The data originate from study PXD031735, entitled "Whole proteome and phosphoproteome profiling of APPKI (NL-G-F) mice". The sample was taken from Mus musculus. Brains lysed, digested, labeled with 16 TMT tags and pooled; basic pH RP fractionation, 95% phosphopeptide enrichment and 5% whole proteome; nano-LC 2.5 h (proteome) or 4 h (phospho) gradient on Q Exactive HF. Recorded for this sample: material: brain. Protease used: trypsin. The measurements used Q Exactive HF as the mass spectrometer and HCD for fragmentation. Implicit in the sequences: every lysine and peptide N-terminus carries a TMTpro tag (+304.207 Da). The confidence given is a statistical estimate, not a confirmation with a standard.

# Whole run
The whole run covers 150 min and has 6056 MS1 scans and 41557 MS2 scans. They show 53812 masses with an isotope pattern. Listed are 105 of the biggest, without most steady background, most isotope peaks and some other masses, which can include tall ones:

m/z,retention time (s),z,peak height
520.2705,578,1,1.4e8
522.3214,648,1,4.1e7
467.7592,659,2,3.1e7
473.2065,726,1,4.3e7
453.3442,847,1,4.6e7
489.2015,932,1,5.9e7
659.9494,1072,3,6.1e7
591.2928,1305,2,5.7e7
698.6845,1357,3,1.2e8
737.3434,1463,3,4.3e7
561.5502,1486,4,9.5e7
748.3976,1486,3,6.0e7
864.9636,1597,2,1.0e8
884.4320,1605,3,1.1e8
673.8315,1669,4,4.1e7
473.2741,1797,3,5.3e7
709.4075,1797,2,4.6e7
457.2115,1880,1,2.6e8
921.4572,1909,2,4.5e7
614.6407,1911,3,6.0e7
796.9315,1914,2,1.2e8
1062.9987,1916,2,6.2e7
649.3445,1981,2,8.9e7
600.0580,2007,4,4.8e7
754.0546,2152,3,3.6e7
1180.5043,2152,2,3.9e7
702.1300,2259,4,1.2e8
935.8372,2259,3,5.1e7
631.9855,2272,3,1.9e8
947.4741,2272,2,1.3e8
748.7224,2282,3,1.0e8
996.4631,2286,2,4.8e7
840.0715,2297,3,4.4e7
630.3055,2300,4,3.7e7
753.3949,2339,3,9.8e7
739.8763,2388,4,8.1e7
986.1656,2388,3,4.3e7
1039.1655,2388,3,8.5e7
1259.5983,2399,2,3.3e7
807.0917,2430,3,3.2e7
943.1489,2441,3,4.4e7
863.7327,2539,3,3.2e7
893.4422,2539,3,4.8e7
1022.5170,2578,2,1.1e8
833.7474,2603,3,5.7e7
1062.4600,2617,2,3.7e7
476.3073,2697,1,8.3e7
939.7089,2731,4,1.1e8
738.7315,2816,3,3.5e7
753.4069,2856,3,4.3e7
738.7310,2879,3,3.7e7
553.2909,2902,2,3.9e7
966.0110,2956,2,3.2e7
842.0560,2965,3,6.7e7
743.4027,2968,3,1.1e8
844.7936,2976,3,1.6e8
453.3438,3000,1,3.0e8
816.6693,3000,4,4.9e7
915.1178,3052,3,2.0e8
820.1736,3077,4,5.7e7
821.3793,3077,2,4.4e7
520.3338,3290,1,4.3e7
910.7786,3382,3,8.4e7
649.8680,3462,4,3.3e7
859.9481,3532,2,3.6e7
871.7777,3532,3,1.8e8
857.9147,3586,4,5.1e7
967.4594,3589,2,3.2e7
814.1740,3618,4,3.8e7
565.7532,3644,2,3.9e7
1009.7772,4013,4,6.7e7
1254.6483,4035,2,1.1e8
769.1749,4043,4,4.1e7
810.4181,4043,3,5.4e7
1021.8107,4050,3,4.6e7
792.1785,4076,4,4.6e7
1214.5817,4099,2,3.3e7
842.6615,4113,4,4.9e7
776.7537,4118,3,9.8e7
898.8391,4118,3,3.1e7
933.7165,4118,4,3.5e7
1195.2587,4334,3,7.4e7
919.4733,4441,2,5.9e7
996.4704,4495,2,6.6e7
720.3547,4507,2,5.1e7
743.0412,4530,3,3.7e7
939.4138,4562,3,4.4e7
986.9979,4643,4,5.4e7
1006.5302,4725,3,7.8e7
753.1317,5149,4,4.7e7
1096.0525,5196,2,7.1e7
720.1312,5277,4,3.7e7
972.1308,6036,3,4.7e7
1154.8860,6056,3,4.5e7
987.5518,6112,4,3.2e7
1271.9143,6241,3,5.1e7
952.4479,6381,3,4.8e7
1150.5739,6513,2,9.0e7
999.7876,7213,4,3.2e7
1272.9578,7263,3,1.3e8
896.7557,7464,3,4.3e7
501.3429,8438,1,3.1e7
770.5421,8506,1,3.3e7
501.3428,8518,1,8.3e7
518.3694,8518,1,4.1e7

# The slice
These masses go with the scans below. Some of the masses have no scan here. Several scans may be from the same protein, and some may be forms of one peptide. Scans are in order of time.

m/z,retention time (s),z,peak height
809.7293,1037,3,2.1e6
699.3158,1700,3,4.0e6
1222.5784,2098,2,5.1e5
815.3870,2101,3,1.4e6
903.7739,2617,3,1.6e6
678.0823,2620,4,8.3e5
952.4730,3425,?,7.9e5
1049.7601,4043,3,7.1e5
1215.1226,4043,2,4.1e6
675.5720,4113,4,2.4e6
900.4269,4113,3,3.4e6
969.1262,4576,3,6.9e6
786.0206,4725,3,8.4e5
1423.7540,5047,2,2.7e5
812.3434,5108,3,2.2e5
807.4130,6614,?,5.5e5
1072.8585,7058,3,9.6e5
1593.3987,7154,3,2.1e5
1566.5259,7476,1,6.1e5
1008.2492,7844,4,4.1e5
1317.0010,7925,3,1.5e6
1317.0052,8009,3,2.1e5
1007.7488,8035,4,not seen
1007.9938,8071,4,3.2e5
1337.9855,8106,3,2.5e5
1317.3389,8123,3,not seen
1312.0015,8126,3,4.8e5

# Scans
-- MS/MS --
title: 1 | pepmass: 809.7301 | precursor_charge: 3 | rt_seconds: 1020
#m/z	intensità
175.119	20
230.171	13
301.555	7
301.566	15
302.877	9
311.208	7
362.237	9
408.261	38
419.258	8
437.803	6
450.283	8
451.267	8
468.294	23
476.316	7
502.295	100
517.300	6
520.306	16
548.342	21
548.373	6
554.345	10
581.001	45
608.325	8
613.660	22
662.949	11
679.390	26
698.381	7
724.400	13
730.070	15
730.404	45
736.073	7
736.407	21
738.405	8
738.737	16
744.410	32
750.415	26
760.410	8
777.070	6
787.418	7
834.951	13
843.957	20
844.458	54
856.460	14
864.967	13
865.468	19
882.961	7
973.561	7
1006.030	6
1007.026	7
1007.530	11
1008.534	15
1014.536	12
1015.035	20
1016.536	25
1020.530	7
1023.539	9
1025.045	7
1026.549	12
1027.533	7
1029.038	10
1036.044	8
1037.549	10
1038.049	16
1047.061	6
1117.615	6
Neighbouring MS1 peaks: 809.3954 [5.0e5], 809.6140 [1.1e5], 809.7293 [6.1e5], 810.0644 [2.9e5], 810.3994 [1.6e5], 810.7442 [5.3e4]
Fragment assignments: 175.119 y1, 468.294 y4, 679.390 y6, 517.300 y9++, 362.237 b1, 419.258 b2, 450.283 y4-H2O, 451.267 y4-NH3, 864.967 y17-H3PO4++, 502.295 b3-H3PO4, 865.468 y17-H3PO4++ iso1
Sequences that fit:
  GGT(ph)PAGSTRGS(ph)PTRPNPPVR as its M+1 isotope - 45%
  GGT(ph)PAGS(ph)TRGSPTRPNPPVR as its M+1 isotope - 10%
  GGTPAGS(ph)TRGS(ph)PTRPNPPVR as its M+1 isotope - 10%
  GGT(ph)PAGSTRGSPT(ph)RPNPPVR as its M+1 isotope - 5%
Positional isomers that this scan does not fully resolve.
Source protein: Dihydropyrimidinase-related protein 3 (Dpysl3, Q62188), if the peptide is right

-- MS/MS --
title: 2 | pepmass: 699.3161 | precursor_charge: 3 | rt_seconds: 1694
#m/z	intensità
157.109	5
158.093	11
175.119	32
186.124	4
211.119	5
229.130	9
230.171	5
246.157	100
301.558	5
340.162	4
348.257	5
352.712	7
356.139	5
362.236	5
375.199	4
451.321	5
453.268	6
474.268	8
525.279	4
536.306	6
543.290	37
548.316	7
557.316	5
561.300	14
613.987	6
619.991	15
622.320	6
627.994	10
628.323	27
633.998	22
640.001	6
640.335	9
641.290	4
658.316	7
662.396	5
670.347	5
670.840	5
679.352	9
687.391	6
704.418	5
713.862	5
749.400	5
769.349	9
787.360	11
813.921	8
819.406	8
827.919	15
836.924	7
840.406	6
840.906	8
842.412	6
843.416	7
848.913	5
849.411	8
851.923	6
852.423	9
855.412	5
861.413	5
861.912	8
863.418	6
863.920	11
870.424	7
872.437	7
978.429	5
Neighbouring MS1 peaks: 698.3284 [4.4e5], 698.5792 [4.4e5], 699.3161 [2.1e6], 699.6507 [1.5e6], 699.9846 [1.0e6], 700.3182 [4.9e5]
Fragment assignments: 175.119 y1, 246.157 y2, 375.199 y3, 474.268 y4, 362.236 b1, 548.316 b2, 704.418 b3, 352.712 b3++, 157.109 y1-H2O, 158.093 y1-NH3, 229.130 y2-NH3, 543.290 y5-H3PO4, 658.316 y6-H3PO4, 787.360 y7-H3PO4, 687.391 b3-NH3, 557.316 b7-H3PO4++, 679.352 b9-H3PO4++
Sequences that fit:
  GWRPS(ph)SREDS(ph)VEAR - 55%
  GWRPSS(ph)REDS(ph)VEAR - 45%
Positional isomers that this scan does not fully resolve.
Source protein: Chromogranin-A (Chga, P26339)

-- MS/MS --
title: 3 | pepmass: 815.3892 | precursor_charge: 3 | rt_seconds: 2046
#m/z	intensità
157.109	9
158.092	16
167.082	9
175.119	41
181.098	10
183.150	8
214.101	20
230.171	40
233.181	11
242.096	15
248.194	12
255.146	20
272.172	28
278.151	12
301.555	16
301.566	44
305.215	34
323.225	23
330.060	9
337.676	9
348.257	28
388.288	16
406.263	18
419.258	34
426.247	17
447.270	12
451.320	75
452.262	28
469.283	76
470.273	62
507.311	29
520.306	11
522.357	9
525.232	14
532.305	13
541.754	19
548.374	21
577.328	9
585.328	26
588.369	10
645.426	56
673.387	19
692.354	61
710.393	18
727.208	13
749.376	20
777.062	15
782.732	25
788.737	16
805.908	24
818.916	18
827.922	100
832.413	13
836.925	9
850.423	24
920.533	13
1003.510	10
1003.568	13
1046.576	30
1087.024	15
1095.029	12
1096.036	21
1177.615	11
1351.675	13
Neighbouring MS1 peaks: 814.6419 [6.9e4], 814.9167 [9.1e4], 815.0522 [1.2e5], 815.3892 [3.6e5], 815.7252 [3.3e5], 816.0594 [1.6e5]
Fragment assignments: 175.119 y1, 272.172 y2, 470.273 y4, 469.283 y8++, 419.258 b1, 520.306 b2, 577.328 b3, 692.354 b4, 749.376 b5, 157.109 y1-H2O, 158.092 y1-NH3, 255.146 y2-NH3, 452.262 y4-H2O, 710.393 y6-NH3, 920.533 y8-NH3, 532.305 y10-H2O++, 827.922 y16-H3PO4++, 832.413 b6-H3PO4, 782.732 parent-H3PO4+++, 305.215 whole tag
Sequences that fit:
  NTGN(deam)GT(ph)QSSMGSPLTRPTPR - 85%
Source protein: CLIP-associating protein 2 (Clasp2, Q8BRT1)

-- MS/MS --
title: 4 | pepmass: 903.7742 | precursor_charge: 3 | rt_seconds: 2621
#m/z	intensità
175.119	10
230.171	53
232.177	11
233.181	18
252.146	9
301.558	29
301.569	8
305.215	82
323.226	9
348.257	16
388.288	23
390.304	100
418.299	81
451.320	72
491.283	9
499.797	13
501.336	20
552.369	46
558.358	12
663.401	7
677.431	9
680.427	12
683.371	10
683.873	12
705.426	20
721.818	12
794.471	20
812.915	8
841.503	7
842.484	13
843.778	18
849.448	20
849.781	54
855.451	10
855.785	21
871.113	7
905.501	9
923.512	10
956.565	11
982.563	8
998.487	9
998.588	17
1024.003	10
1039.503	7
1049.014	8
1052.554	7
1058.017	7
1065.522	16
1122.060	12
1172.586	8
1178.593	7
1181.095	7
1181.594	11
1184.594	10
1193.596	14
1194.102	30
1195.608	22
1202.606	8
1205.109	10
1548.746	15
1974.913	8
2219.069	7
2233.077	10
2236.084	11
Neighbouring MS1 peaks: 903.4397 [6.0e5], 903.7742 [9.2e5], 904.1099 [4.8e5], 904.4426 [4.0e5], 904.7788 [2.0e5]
Fragment assignments: 451.320 y1, 552.369 y2, 680.427 y3, 794.471 y4, 923.512 y5, 1052.554 y6, 1181.594 y7, 418.299 b1, 663.401 y3-NH3, 905.501 y5-H2O, 1548.746 y12-H3PO4, 501.336 b2-CH4SO, 558.358 b3-CH4SO, 705.426 b4-CH4SO, 842.484 b5-CH4SO, 998.588 b6-CH4SO, 390.304 a1, 305.215 whole tag
Sequences that fit:
  IM(ox)GFHRPGSGS(ph)EEENQTK as its M+1 isotope - 50%
  IM(ox)GFHRPGS(ph)GSEEENQTK as its M+1 isotope - 45%
Positional isomers that this scan does not fully resolve.
Source protein: Guided entry of tail-anchored proteins factor CAMLG (Camlg, P49070)

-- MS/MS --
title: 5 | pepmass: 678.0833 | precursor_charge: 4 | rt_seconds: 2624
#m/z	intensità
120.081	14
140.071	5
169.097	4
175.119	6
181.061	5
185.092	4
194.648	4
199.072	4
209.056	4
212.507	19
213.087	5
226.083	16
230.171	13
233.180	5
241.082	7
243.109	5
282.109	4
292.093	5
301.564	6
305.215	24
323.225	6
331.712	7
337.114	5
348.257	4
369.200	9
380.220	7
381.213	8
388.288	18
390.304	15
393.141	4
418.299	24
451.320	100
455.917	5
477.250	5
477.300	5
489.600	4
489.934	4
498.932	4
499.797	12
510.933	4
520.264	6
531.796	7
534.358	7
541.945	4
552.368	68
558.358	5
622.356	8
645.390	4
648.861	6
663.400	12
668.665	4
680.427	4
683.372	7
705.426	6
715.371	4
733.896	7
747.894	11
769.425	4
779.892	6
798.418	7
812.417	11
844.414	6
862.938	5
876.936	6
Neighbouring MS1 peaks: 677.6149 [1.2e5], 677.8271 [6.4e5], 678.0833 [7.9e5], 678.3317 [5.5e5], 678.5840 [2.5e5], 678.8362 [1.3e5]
Fragment assignments: 451.320 y1, 552.368 y2, 680.427 y3, 418.299 b1, 622.356 b3, 769.425 b4, 531.796 b6++, 534.358 y2-H2O, 663.400 y3-NH3, 331.712 y3-H2O++, 558.358 b3-CH4SO, 705.426 b4-CH4SO, 715.371 b11-H3PO4++, 779.892 b12-H3PO4++, 844.414 b13-H3PO4++, 390.304 a1, 243.109 int. NQ, 120.081 imm. F, 305.215 whole tag
Sequences that fit:
  IM(ox)GFHRPGS(ph)GSEEENQTK as its M+1 isotope - 55%
  IM(ox)GFHRPGSGS(ph)EEENQTK as its M+1 isotope - 45%
Positional isomers that this scan does not fully resolve.
Source protein: Guided entry of tail-anchored proteins factor CAMLG (Camlg, P49070)

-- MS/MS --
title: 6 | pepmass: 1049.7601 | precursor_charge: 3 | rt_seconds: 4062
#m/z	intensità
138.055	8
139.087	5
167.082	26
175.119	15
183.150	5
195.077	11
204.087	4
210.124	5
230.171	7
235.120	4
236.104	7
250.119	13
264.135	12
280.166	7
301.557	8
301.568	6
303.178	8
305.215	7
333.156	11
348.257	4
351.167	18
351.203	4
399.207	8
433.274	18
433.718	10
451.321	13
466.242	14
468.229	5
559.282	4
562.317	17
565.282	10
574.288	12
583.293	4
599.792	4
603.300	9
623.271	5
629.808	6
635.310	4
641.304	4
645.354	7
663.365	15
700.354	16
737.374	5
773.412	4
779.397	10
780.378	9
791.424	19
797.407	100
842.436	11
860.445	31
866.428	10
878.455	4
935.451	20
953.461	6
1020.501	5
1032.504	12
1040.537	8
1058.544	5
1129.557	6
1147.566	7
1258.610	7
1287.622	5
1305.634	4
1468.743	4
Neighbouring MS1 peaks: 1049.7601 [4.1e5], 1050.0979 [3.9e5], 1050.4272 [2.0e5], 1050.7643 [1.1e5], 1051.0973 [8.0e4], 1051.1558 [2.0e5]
Fragment assignments: 175.119 y1, 303.178 y2, 466.242 y3, 603.300 y4, 700.354 y5, 797.407 y6, 399.207 y6++, 623.271 y10++, 433.274 b1, 562.317 b2, 663.365 b3, 791.424 b4, 780.378 y6-NH3, 866.428 y7-H3PO4, 433.718 y7-H3PO4++, 953.461 y8-H3PO4, 1147.566 y10-H3PO4, 574.288 y10-H3PO4++, 645.354 b3-H2O, 773.412 b4-H2O, 860.445 b5-H3PO4, 1058.544 b7-H3PO4, 235.120 int. PH, 305.215 whole tag
Sequences that fit:
  QETQS(ph)PTMS(ph)PLAS(ph)PPSS(ph)PPHYQR - 50%
  QETQSPT(ph)MS(ph)PLAS(ph)PPSS(ph)PPHYQR - 45%
  QETQS(ph)PT(ph)MS(ph)PLASPPSS(ph)PPHYQR - 5%
Positional isomers that this scan does not fully resolve.
Source protein: RalBP1-associated Eps domain-containing protein 2 (Reps2, Q80XA6)

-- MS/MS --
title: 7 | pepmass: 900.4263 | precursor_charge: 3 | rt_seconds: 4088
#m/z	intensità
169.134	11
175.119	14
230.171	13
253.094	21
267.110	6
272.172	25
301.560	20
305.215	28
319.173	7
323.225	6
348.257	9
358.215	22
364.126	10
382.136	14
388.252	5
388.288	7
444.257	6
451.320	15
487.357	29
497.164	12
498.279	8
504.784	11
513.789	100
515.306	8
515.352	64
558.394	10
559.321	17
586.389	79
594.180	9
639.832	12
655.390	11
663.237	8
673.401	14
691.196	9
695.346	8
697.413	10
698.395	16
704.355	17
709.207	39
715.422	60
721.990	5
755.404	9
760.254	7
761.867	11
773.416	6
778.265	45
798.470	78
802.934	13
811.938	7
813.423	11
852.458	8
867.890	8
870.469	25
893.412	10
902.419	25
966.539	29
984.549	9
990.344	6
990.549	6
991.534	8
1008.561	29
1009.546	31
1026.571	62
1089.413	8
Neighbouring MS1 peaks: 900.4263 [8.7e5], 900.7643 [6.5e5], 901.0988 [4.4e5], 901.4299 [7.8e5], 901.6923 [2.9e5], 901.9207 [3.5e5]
Fragment assignments: 175.119 y1, 272.172 y2, 515.306 y4, 715.422 y6, 358.215 y6++, 1026.571 y9, 513.789 y9++, 639.832 y11++, 704.355 y12++, 761.867 y13++, 515.352 b2, 586.389 b3, 798.470 b5, 498.279 y4-NH3, 697.413 y6-H2O, 698.395 y6-NH3, 813.423 y7-NH3, 1008.561 y9-H2O, 1009.546 y9-NH3, 504.784 y9-H2O++, 695.346 y12-H2O++, 902.419 y16-H3PO4++, 487.357 a2, 558.394 a3, 253.094 int. HD, 267.110 int. EH, 364.126 int. DEH-H2O, 382.136 int. DEH, 444.257 int. SISR, 497.164 int. DDEH, 305.215 whole tag
Sequences that fit:
  PLAPDPS(ph)DDEHDPVDSISRPR - 99%
Source protein: Unconventional myosin-XVIIIa (Myo18a, Q9JMH9)

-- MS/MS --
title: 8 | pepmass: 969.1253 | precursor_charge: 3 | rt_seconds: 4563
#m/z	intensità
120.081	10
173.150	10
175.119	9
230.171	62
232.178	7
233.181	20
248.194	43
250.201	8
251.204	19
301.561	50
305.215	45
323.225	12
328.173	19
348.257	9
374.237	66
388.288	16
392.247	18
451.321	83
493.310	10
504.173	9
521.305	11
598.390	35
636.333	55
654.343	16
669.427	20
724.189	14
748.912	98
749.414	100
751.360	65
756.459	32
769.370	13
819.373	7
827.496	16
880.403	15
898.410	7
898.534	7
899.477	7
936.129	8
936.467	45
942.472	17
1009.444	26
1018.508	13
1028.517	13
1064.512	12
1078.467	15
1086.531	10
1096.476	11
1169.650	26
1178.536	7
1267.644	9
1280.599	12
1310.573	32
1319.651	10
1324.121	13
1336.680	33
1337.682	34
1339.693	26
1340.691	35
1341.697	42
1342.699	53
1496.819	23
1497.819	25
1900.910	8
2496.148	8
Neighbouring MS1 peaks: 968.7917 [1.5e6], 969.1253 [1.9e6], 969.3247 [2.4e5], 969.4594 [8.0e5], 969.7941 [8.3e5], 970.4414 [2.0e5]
Fragment assignments: 451.321 y1, 598.390 y2, 669.427 y3, 756.459 y4, 827.496 y5, 898.534 y6, 1169.650 y9, 1496.819 y12, 748.912 y12++, 899.477 y15++, 1028.517 y17++, 521.305 b2-H3PO4, 636.333 b3-H3PO4, 751.360 b4-H3PO4, 880.403 b5-H3PO4, 1009.444 b6-H3PO4, 1096.476 b7-H3PO4, 1310.573 b9-H3PO4, 819.373 b12-H3PO4++, 1178.536 b20-H3PO4++, 936.129 parent-H3PO4+++, 328.173 int. GNR, 120.081 imm. F, 305.215 whole tag, 749.414 y12++ iso1, 936.467 parent-H3PO4+++ iso1, 1497.819 y12 iso1
Sequences that fit:
  S(ph)FDDEESVDGNRPSSAASAFK as its M+1 isotope - 98%
Source protein: CLIP-associating protein 2 (Clasp2, Q8BRT1)

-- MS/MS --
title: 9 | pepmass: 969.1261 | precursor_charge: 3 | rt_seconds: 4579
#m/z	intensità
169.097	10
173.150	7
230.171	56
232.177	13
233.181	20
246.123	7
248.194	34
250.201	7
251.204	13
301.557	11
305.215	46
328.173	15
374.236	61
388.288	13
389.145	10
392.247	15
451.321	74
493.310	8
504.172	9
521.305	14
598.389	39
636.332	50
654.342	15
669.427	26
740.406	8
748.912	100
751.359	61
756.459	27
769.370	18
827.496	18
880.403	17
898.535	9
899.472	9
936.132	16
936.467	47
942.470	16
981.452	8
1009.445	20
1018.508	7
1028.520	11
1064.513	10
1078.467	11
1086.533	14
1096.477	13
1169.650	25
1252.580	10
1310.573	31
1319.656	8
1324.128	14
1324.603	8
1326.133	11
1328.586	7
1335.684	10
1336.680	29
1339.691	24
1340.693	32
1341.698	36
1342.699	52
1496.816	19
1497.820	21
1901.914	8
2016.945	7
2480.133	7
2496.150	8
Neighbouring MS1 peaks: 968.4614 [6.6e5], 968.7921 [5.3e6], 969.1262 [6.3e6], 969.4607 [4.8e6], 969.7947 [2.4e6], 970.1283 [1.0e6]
Fragment assignments: 451.321 y1, 598.389 y2, 669.427 y3, 756.459 y4, 827.496 y5, 898.535 y6, 1169.650 y9, 1496.816 y12, 748.912 y12++, 899.472 y15++, 1028.520 y17++, 740.406 y12-NH3++, 521.305 b2-H3PO4, 636.332 b3-H3PO4, 751.359 b4-H3PO4, 880.403 b5-H3PO4, 1009.445 b6-H3PO4, 1096.477 b7-H3PO4, 1310.573 b9-H3PO4, 936.132 parent-H3PO4+++, 328.173 int. GNR, 305.215 whole tag, 936.467 parent-H3PO4+++ iso1, 1497.820 y12 iso1
Sequences that fit:
  S(ph)FDDEESVDGNRPSSAASAFK as its M+1 isotope - 99%
Source protein: CLIP-associating protein 2 (Clasp2, Q8BRT1)

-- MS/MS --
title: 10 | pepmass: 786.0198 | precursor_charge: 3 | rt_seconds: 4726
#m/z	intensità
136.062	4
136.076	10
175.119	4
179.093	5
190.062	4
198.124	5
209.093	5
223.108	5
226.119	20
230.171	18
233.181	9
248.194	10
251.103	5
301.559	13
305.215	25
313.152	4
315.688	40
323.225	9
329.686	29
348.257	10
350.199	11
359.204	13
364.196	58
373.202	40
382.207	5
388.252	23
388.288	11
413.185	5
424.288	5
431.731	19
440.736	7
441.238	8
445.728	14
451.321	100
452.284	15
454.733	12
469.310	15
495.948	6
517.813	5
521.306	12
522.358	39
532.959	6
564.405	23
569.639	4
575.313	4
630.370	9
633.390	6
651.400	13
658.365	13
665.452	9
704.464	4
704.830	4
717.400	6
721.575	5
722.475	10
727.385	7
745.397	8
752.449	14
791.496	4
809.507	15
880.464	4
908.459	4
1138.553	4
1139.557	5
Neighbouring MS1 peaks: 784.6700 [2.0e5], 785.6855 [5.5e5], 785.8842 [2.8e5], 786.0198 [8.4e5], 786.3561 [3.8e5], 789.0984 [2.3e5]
Fragment assignments: 451.321 y1, 522.358 y2, 651.400 y3, 752.449 y4, 452.284 b1, 633.390 y3-H2O, 1138.553 y8-H3PO4, 521.306 b2-H3PO4, 658.365 b3-H3PO4, 329.686 b3-H3PO4++, 745.397 b4-H3PO4, 373.202 b4-H3PO4++, 413.185 b4-H2O++, 908.459 b5-H3PO4, 454.733 b5-H3PO4++, 424.288 a1, 136.076 imm. Y, 305.215 whole tag, 1139.557 y8-H3PO4 iso1
Sequences that fit:
  FS(ph)HSYLS(ph)DSDTEAK as its M+1 isotope - 45%
  FS(ph)HSYLSDS(ph)DTEAK as its M+1 isotope - 40%
Positional isomers that this scan does not fully resolve.
Source protein: Unconventional myosin-XVIIIa (Myo18a, Q9JMH9)

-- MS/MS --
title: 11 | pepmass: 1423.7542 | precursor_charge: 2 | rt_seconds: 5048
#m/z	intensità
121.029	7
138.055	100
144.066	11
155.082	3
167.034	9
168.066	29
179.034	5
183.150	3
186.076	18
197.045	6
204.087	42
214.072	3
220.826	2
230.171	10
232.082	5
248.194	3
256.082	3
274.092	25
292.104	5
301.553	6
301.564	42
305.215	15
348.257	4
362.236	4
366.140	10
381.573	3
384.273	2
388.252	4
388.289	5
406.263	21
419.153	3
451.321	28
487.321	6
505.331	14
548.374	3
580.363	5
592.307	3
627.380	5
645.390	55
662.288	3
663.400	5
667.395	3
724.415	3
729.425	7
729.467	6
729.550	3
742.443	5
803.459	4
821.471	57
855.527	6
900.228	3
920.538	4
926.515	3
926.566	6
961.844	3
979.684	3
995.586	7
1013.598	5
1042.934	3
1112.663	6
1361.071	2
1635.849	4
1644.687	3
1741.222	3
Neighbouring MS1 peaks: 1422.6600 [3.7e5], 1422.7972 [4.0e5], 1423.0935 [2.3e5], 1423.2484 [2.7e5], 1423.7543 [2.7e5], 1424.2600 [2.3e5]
Fragment assignments: 451.321 y1, 580.363 y2, 667.395 y3, 724.415 y4, 821.471 y5, 920.538 y6, 1635.849 y14, 406.263 b1, 505.331 b2, 803.459 y5-H2O, 487.321 b2-H2O, 645.390 b4-H3PO4, 742.443 b5-H3PO4, 855.527 b6-H3PO4, 926.566 b7-H3PO4, 1013.598 b8-H3PO4, 1112.663 b9-H3PO4, 305.215 whole tag
Sequences that fit:
  TVGT(ph)PIASVPGSTNTGTVPGSEK as its M+1 isotope - 75%
  TVGTPIAS(ph)VPGSTNTGTVPGSEK as its M+1 isotope - 20%
Positional isomers that this scan does not fully resolve.
Source protein: 26S proteasome non-ATPase regulatory subunit 1 (Psmd1, Q3TXS7)

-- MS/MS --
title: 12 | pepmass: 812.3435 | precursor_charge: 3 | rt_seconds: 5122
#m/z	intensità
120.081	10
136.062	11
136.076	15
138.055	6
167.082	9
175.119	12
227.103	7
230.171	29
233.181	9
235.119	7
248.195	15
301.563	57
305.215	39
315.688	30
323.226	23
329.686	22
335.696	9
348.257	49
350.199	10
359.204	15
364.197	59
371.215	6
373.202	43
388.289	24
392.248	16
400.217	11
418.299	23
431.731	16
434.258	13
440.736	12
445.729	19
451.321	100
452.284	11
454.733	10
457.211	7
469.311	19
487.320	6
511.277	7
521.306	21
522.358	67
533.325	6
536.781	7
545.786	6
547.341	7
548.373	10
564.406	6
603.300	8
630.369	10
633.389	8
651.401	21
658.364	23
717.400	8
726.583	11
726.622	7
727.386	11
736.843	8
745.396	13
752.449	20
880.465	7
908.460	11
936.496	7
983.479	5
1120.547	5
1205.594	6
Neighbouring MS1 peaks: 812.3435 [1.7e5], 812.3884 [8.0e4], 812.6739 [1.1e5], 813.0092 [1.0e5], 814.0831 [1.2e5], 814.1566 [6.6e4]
Fragment assignments: 451.321 y1, 522.358 y2, 651.401 y3, 752.449 y4, 452.284 b1, 633.389 y3-H2O, 936.496 y6-H3PO4, 521.306 b2-H3PO4, 658.364 b3-H3PO4, 329.686 b3-H3PO4++, 745.396 b4-H3PO4, 373.202 b4-H3PO4++, 908.460 b5-H3PO4, 454.733 b5-H3PO4++, 511.277 b6-H3PO4++, 120.081 imm. F, 136.076 imm. Y, 305.215 whole tag
Sequences that fit:
  FS(ph)HSYLS(ph)DS(ph)DTEAK - 90%
Source protein: Unconventional myosin-XVIIIa (Myo18a, Q9JMH9)

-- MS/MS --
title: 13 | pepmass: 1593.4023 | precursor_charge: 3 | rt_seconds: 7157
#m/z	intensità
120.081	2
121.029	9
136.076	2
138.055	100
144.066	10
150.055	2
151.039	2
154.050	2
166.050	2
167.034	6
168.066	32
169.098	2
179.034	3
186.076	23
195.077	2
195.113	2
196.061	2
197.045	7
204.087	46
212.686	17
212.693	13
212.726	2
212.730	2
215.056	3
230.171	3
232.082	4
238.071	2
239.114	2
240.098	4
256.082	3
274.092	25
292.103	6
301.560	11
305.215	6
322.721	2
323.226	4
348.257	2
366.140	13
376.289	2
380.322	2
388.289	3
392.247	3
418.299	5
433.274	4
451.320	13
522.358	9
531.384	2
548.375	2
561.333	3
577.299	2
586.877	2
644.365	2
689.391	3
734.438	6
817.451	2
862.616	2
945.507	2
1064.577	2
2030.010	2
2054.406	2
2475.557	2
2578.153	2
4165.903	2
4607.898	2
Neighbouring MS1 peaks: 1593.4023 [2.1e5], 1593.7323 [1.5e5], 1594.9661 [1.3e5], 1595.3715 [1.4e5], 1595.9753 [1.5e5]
Fragment assignments: 451.320 y1, 522.358 y2, 734.438 y4, 433.274 b1, 561.333 b2, 689.391 b3, 817.451 b4, 945.507 b5, 120.081 imm. F, 305.215 whole tag
Sequences that fit:
  QQQQQQQQQQQEQQHSSFEDELSEVFENQS(ph)PDAK as its M+1 isotope - 40%
  QQQQQQQQQQQEQQHSSFEDELS(ph)EVFENQSPDAK as its M+1 isotope - 5%
Positional isomers that this scan does not fully resolve.
Source protein: Chromogranin-A (Chga, P26339), if the peptide is right

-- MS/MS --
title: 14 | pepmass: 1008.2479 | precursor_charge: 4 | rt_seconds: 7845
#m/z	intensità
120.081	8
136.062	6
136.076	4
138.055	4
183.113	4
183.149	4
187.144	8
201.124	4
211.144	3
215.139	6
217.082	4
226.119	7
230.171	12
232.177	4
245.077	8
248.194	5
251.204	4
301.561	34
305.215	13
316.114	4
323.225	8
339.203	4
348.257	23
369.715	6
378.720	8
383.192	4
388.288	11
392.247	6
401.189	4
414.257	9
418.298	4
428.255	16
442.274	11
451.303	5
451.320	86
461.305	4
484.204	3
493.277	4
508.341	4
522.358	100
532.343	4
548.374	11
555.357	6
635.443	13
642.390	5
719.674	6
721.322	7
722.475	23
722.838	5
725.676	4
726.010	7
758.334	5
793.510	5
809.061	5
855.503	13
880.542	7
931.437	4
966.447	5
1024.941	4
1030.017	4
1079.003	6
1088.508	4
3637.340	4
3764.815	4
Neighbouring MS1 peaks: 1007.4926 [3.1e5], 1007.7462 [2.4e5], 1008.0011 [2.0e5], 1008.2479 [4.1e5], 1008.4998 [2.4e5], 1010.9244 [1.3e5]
Fragment assignments: 451.320 y1, 522.358 y2, 635.443 y3, 722.475 y4, 793.510 y5, 880.542 y6, 442.274 b1, 555.357 b2, 642.390 b3, 378.720 b4++, 855.503 b5, 428.255 b5++, 369.715 b4-H2O++, 183.113 int. LS-H2O, 187.144 int. TL-CO, 201.124 int. LS, 215.139 int. TL, 217.082 int. DE-CO, 226.119 int. PQ, 245.077 int. DE, 316.114 int. ADE, 339.203 int. PQL, 305.215 whole tag
Sequences that fit:
  HLSNVSS(ph)TGSIDM(ox)VDS(ph)PQLATLADEVSASLAK as its M+2 isotope - 20%
  HLSNVSSTGS(ph)IDM(ox)VDS(ph)PQLATLADEVSASLAK as its M+2 isotope - 15%
  HLSNVSSTGSIDM(ox)VDS(ph)PQLAT(ph)LADEVSASLAK as its M+2 isotope - 15%
  HLSNVSST(ph)GSIDM(ox)VDS(ph)PQLATLADEVSASLAK as its M+2 isotope - 10%
Positional isomers that this scan does not fully resolve.
Source protein: Microtubule-associated protein tau (Mapt, P10637), if the peptide is right

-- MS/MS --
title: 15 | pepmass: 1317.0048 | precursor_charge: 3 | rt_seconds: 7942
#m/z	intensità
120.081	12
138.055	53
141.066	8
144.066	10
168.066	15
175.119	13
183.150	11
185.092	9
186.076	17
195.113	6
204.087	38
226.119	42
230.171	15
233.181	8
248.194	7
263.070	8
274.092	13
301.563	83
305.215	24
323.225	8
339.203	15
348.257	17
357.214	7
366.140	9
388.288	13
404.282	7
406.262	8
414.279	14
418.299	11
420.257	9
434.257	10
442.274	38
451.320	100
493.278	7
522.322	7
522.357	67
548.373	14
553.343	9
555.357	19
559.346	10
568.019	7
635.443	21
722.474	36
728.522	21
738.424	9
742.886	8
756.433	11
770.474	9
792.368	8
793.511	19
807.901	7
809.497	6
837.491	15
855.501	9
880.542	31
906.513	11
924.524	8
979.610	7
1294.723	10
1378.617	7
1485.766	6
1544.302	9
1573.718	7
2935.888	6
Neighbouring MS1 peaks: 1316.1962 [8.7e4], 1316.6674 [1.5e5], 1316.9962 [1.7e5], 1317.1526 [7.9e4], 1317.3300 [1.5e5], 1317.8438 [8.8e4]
Fragment assignments: 451.320 y1, 522.357 y2, 635.443 y3, 722.474 y4, 793.511 y5, 880.542 y6, 979.610 y7, 1294.723 y10, 442.274 b1, 555.357 b2, 756.433 b4, 855.501 b5, 738.424 b4-H2O, 837.491 b5-H2O, 924.524 b6-H3PO4, 742.886 b12-H3PO4++, 414.279 a1, 339.203 int. PQL, 357.214 int. ATLA, 305.215 whole tag
Sequences that fit:
  HLSNVS(ph)STGSIDM(ox)VDSPQLATLADEVSASLAK as its M+1 isotope - 35%
  HLSNVSS(ph)TGSIDM(ox)VDSPQLATLADEVSASLAK as its M+1 isotope - 20%
  HLSNVSSTGS(ph)IDM(ox)VDSPQLATLADEVSASLAK as its M+1 isotope - 15%
  HLSNVSST(ph)GSIDM(ox)VDSPQLATLADEVSASLAK as its M+1 isotope - 10%
Positional isomers that this scan does not fully resolve.
Source protein: Microtubule-associated protein tau (Mapt, P10637), if the peptide is right

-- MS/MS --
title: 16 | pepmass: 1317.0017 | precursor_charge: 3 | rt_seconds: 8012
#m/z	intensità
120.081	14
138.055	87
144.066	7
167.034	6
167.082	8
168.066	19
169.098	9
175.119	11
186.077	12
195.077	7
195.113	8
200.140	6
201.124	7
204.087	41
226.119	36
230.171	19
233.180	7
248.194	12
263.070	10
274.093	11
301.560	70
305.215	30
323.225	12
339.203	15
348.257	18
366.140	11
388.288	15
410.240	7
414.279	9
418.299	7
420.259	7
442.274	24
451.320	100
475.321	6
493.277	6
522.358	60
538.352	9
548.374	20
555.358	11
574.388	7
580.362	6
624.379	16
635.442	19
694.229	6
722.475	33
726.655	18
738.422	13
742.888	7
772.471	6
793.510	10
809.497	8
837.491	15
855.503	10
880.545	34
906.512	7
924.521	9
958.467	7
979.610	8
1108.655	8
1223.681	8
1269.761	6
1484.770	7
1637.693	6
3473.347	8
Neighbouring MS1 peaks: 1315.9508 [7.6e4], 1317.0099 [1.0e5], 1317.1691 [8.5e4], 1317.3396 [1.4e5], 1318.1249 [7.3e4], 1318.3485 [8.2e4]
Fragment assignments: 451.320 y1, 522.358 y2, 635.442 y3, 722.475 y4, 793.510 y5, 880.545 y6, 979.610 y7, 1108.655 y8, 1223.681 y9, 442.274 b1, 555.358 b2, 855.503 b5, 624.379 b3-H2O, 738.422 b4-H2O, 837.491 b5-H2O, 924.521 b6-H3PO4, 1484.770 b12-H3PO4, 742.888 b12-H3PO4++, 414.279 a1, 339.203 int. PQL, 410.240 int. PQLA, 305.215 whole tag
Sequences that fit:
  HLSNVS(ph)STGSIDM(ox)VDSPQLATLADEVSASLAK as its M+1 isotope - 30%
  HLSNVSS(ph)TGSIDM(ox)VDSPQLATLADEVSASLAK as its M+1 isotope - 20%
  HLSNVSSTGS(ph)IDM(ox)VDSPQLATLADEVSASLAK as its M+1 isotope - 15%
  HLSNVSST(ph)GSIDM(ox)VDSPQLATLADEVSASLAK as its M+1 isotope - 10%
Positional isomers that this scan does not fully resolve.
Source protein: Microtubule-associated protein tau (Mapt, P10637), if the peptide is right

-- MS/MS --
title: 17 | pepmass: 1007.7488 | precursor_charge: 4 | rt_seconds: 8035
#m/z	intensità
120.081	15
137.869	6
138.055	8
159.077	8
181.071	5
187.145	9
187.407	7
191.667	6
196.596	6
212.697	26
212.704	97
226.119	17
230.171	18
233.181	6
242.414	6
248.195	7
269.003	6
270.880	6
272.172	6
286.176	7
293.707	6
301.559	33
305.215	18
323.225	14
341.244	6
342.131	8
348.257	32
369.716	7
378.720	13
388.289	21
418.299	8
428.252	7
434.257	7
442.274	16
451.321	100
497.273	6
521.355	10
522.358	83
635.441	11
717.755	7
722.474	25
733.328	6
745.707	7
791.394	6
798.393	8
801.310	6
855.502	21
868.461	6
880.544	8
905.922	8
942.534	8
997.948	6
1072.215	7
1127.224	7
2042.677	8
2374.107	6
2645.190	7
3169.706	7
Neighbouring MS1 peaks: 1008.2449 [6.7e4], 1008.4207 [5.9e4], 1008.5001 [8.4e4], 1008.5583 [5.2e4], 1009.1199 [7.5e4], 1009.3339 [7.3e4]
Fragment assignments: 451.321 y1, 522.358 y2, 635.441 y3, 722.474 y4, 880.544 y6, 442.274 b1, 378.720 b4++, 855.502 b5, 428.252 b5++, 942.534 b6, 369.716 b4-H2O++, 905.922 b14-H3PO4++, 286.176 int. LAT, 305.215 whole tag
Sequences that fit:
  HLSNVSS(ph)TGS(ph)IDM(ox)VDSPQLATLADEVSASLAK - 25%
  HLSNVSS(ph)T(ph)GSIDM(ox)VDSPQLATLADEVSASLAK - 15%
  HLSNVSST(ph)GS(ph)IDM(ox)VDSPQLATLADEVSASLAK - 15%
  HLSNVSS(ph)TGSIDM(ox)VDS(ph)PQLATLADEVSASLAK - 10%
Positional isomers that this scan does not fully resolve.
Source protein: Microtubule-associated protein tau (Mapt, P10637), if the peptide is right

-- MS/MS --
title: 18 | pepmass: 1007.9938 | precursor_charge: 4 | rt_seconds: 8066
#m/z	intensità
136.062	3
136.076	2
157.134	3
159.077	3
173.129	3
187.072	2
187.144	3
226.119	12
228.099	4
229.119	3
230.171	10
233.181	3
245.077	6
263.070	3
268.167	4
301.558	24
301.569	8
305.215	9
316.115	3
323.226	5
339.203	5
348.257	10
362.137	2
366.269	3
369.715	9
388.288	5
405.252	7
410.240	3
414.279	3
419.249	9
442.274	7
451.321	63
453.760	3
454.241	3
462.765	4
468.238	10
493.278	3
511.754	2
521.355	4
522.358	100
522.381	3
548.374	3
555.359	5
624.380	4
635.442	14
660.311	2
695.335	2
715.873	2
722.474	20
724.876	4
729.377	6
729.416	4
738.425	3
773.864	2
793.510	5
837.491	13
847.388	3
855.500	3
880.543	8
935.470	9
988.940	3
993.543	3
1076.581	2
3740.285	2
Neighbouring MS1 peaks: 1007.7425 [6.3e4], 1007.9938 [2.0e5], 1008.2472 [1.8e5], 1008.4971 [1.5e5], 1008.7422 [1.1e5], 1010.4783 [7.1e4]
Fragment assignments: 451.321 y1, 522.358 y2, 635.442 y3, 722.474 y4, 793.510 y5, 880.543 y6, 442.274 b1, 555.359 b2, 935.470 b5, 468.238 b5++, 511.754 b6++, 624.380 b3-H3PO4, 738.425 b4-H3PO4, 369.715 b4-H3PO4++, 837.491 b5-H3PO4, 419.249 b5-H3PO4++, 462.765 b6-H3PO4++, 414.279 a1, 159.077 int. TG, 187.072 int. AD, 226.119 int. PQ, 229.119 int. ID, 245.077 int. DE, 263.070 int. DM(ox), 316.115 int. ADE, 339.203 int. PQL, 362.137 int. DM(ox)V, 410.240 int. PQLA, 305.215 whole tag
Sequences that fit:
  HLS(ph)NVSSTGSIDM(ox)VDS(ph)PQLATLADEVSASLAK as its M+1 isotope - 50%
  HLS(ph)NVSSTGS(ph)IDM(ox)VDSPQLATLADEVSASLAK as its M+1 isotope - 15%
  HLS(ph)NVSS(ph)TGSIDM(ox)VDSPQLATLADEVSASLAK as its M+1 isotope - 10%
  HLS(ph)NVSSTGSIDM(ox)VDSPQLAT(ph)LADEVSASLAK as its M+1 isotope - 5%
Positional isomers that this scan does not fully resolve.
Source protein: Microtubule-associated protein tau (Mapt, P10637)

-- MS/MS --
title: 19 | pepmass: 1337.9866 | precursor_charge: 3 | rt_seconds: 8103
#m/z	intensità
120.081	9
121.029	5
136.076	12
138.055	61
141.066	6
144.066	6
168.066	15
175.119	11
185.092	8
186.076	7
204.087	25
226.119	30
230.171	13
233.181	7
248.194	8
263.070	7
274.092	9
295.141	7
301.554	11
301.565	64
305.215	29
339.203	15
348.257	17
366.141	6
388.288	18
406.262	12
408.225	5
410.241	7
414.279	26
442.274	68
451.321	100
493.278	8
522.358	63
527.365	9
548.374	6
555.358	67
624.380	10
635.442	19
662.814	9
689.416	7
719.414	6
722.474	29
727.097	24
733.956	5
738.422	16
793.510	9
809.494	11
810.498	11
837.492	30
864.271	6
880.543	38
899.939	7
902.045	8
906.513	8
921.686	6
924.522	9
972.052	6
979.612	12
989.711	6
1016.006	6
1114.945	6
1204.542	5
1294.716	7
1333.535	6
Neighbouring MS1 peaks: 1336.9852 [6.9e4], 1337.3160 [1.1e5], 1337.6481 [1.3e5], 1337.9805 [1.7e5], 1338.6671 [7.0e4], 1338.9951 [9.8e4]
Fragment assignments: 451.321 y1, 522.358 y2, 635.442 y3, 722.474 y4, 793.510 y5, 880.543 y6, 979.612 y7, 1294.716 y10, 442.274 b1, 555.358 b2, 624.380 b3-H3PO4, 738.422 b4-H3PO4, 837.492 b5-H3PO4, 924.522 b6-H3PO4, 414.279 a1, 527.365 a2, 226.119 int. PQ, 339.203 int. PQL, 410.241 int. PQLA, 305.215 whole tag
Sequences that fit:
  HLS(ph)NVSSTGSIDMVDS(ph)PQLATLADEVSASLAK - 30%
  HLSNVS(ph)STGSIDMVDS(ph)PQLATLADEVSASLAK - 10%
  HLSNVSS(ph)TGSIDMVDS(ph)PQLATLADEVSASLAK - 5%
  HLS(ph)NVSSTGS(ph)IDMVDSPQLATLADEVSASLAK - 5%
Positional isomers that this scan does not fully resolve.
Source protein: Microtubule-associated protein tau (Mapt, P10637), if the peptide is right

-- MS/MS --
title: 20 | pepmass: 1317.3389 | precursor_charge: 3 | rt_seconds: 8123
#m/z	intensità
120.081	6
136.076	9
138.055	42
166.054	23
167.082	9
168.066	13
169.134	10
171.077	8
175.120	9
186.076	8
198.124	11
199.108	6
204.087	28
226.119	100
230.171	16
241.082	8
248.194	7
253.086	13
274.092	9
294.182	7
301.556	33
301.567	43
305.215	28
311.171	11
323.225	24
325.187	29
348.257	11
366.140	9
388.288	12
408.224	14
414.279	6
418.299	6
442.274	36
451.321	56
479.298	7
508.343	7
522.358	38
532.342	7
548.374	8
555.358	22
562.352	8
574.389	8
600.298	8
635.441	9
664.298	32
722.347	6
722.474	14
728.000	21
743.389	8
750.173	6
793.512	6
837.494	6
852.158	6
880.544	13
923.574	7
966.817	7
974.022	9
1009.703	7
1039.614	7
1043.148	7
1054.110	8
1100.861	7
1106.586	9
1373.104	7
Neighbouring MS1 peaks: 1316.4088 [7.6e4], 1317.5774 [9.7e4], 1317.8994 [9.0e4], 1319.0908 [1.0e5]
Fragment assignments: 451.321 y1, 522.358 y2, 635.441 y3, 722.474 y4, 793.512 y5, 880.544 y6, 442.274 b1, 555.358 b2, 837.494 b5-H2O, 414.279 a1, 305.215 whole tag
Sequences that fit:
  HLSNVSSTGSIDM(ox)VDS(ph)PQLATLADEVSASLAK as its M+2 isotope - 45%
  HLS(ph)NVSSTGSIDM(ox)VDSPQLATLADEVSASLAK as its M+2 isotope - 15%
  HLSNVS(ph)STGSIDM(ox)VDSPQLATLADEVSASLAK as its M+2 isotope - 5%
  HLSNVSSTGSIDM(ox)VDSPQLAT(ph)LADEVSASLAK as its M+2 isotope - 5%
Positional isomers that this scan does not fully resolve.
Source protein: Microtubule-associated protein tau (Mapt, P10637), if the peptide is right

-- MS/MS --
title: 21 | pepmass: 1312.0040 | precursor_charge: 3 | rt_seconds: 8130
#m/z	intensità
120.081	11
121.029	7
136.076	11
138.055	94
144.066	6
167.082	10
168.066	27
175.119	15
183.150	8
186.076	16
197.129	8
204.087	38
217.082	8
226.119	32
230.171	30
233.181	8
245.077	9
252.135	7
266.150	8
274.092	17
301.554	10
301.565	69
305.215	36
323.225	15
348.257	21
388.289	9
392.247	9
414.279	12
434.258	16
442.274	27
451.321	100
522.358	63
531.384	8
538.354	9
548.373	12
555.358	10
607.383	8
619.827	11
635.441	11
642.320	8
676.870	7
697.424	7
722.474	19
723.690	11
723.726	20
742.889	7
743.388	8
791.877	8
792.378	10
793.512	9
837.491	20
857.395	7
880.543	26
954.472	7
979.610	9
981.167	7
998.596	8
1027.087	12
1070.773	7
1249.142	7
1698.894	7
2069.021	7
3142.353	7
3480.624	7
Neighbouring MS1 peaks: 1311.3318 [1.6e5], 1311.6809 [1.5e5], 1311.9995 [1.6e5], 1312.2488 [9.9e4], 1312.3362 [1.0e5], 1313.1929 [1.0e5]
Fragment assignments: 451.321 y1, 522.358 y2, 635.441 y3, 722.474 y4, 793.512 y5, 880.543 y6, 979.610 y7, 442.274 b1, 555.358 b2, 791.877 b12++, 857.395 b13++, 837.491 b5-H3PO4, 742.889 b12-H3PO4++, 414.279 a1, 305.215 whole tag, 743.388 b12-H3PO4++ iso1, 792.378 b12++ iso1
Sequences that fit:
  HLS(ph)NVSSTGSIDMVDSPQLATLADEVSASLAK as its M+2 isotope - 50%
  HLSNVS(ph)STGSIDMVDSPQLATLADEVSASLAK as its M+2 isotope - 15%
  HLSNVSS(ph)TGSIDMVDSPQLATLADEVSASLAK as its M+2 isotope - 10%
  HLSNVSSTGS(ph)IDMVDSPQLATLADEVSASLAK as its M+2 isotope - 5%
Positional isomers that this scan does not fully resolve.
Source protein: Microtubule-associated protein tau (Mapt, P10637)

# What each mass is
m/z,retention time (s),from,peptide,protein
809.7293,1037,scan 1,GGT(ph)PAGSTRGS(ph)PTRPNPPVR as its M+1 isotope (only a guess),"Dpysl3, if the peptide is right"
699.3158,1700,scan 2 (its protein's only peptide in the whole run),GWRPS(ph)SREDS(ph)VEAR (site uncertain),Chga (rests on one peptide)
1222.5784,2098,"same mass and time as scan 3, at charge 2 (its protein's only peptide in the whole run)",NTGN(deam)GT(ph)QSSMGSPLTRPTPR,Clasp2 (rests on one peptide)
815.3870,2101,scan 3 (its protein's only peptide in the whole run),NTGN(deam)GT(ph)QSSMGSPLTRPTPR,Clasp2 (rests on one peptide)
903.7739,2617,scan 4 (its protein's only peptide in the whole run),IM(ox)GFHRPGSGS(ph)EEENQTK as its M+1 isotope (site uncertain),Camlg (rests on one peptide)
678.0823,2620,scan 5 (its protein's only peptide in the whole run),IM(ox)GFHRPGS(ph)GSEEENQTK as its M+1 isotope (site uncertain),Camlg (rests on one peptide)
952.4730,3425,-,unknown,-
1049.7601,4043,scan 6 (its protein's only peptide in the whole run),QETQS(ph)PTMS(ph)PLAS(ph)PPSS(ph)PPHYQR (site uncertain),Reps2 (rests on one peptide)
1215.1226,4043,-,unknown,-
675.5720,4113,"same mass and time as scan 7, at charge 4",PLAPDPS(ph)DDEHDPVDSISRPR,Myo18a
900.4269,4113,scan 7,PLAPDPS(ph)DDEHDPVDSISRPR,Myo18a
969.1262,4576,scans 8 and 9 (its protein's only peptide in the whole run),S(ph)FDDEESVDGNRPSSAASAFK as its M+1 isotope,Clasp2 (rests on one peptide)
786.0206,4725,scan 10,FS(ph)HSYLS(ph)DSDTEAK as its M+1 isotope (site uncertain),Myo18a
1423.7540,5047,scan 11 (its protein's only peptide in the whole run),TVGT(ph)PIASVPGSTNTGTVPGSEK as its M+1 isotope (site uncertain),Psmd1 (rests on one peptide)
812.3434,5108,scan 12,FS(ph)HSYLS(ph)DS(ph)DTEAK,Myo18a
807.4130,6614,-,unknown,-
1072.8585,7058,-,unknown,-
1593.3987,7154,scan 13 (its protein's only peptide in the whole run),QQQQQQQQQQQEQQHSSFEDELSEVFENQS(ph)PDAK as its M+1 isotope (only a guess),"Chga, if the peptide is right (rests on one peptide)"
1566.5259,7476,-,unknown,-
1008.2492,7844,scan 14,HLSNVSS(ph)TGSIDM(ox)VDS(ph)PQLATLADEVSASLAK as its M+2 isotope (only a guess),"Mapt, if the peptide is right"
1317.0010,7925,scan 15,HLSNVS(ph)STGSIDM(ox)VDSPQLATLADEVSASLAK as its M+1 isotope (only a guess),"Mapt, if the peptide is right"
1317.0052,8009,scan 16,HLSNVS(ph)STGSIDM(ox)VDSPQLATLADEVSASLAK as its M+1 isotope (only a guess),"Mapt, if the peptide is right"
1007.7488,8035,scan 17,HLSNVSS(ph)TGS(ph)IDM(ox)VDSPQLATLADEVSASLAK (only a guess),"Mapt, if the peptide is right"
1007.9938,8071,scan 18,HLS(ph)NVSSTGSIDM(ox)VDS(ph)PQLATLADEVSASLAK as its M+1 isotope (site uncertain),Mapt
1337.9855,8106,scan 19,HLS(ph)NVSSTGSIDMVDS(ph)PQLATLADEVSASLAK (only a guess),"Mapt, if the peptide is right"
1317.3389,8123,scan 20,HLSNVSSTGSIDM(ox)VDS(ph)PQLATLADEVSASLAK as its M+2 isotope (only a guess),"Mapt, if the peptide is right"
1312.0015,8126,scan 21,HLS(ph)NVSSTGSIDMVDSPQLATLADEVSASLAK as its M+2 isotope (site uncertain),Mapt

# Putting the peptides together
- Scans 3, 8 and 9: 2 peptides of CLIP-associating protein 2 (Clasp2, Q8BRT1). These scans cover residues 14-34 and 873-892 of its 1286 residues.
- Scans 7, 10 and 12: 2 peptides of Unconventional myosin-XVIIIa (Myo18a, Q9JMH9). These scans cover residues 2010-2044 of its 2050 residues.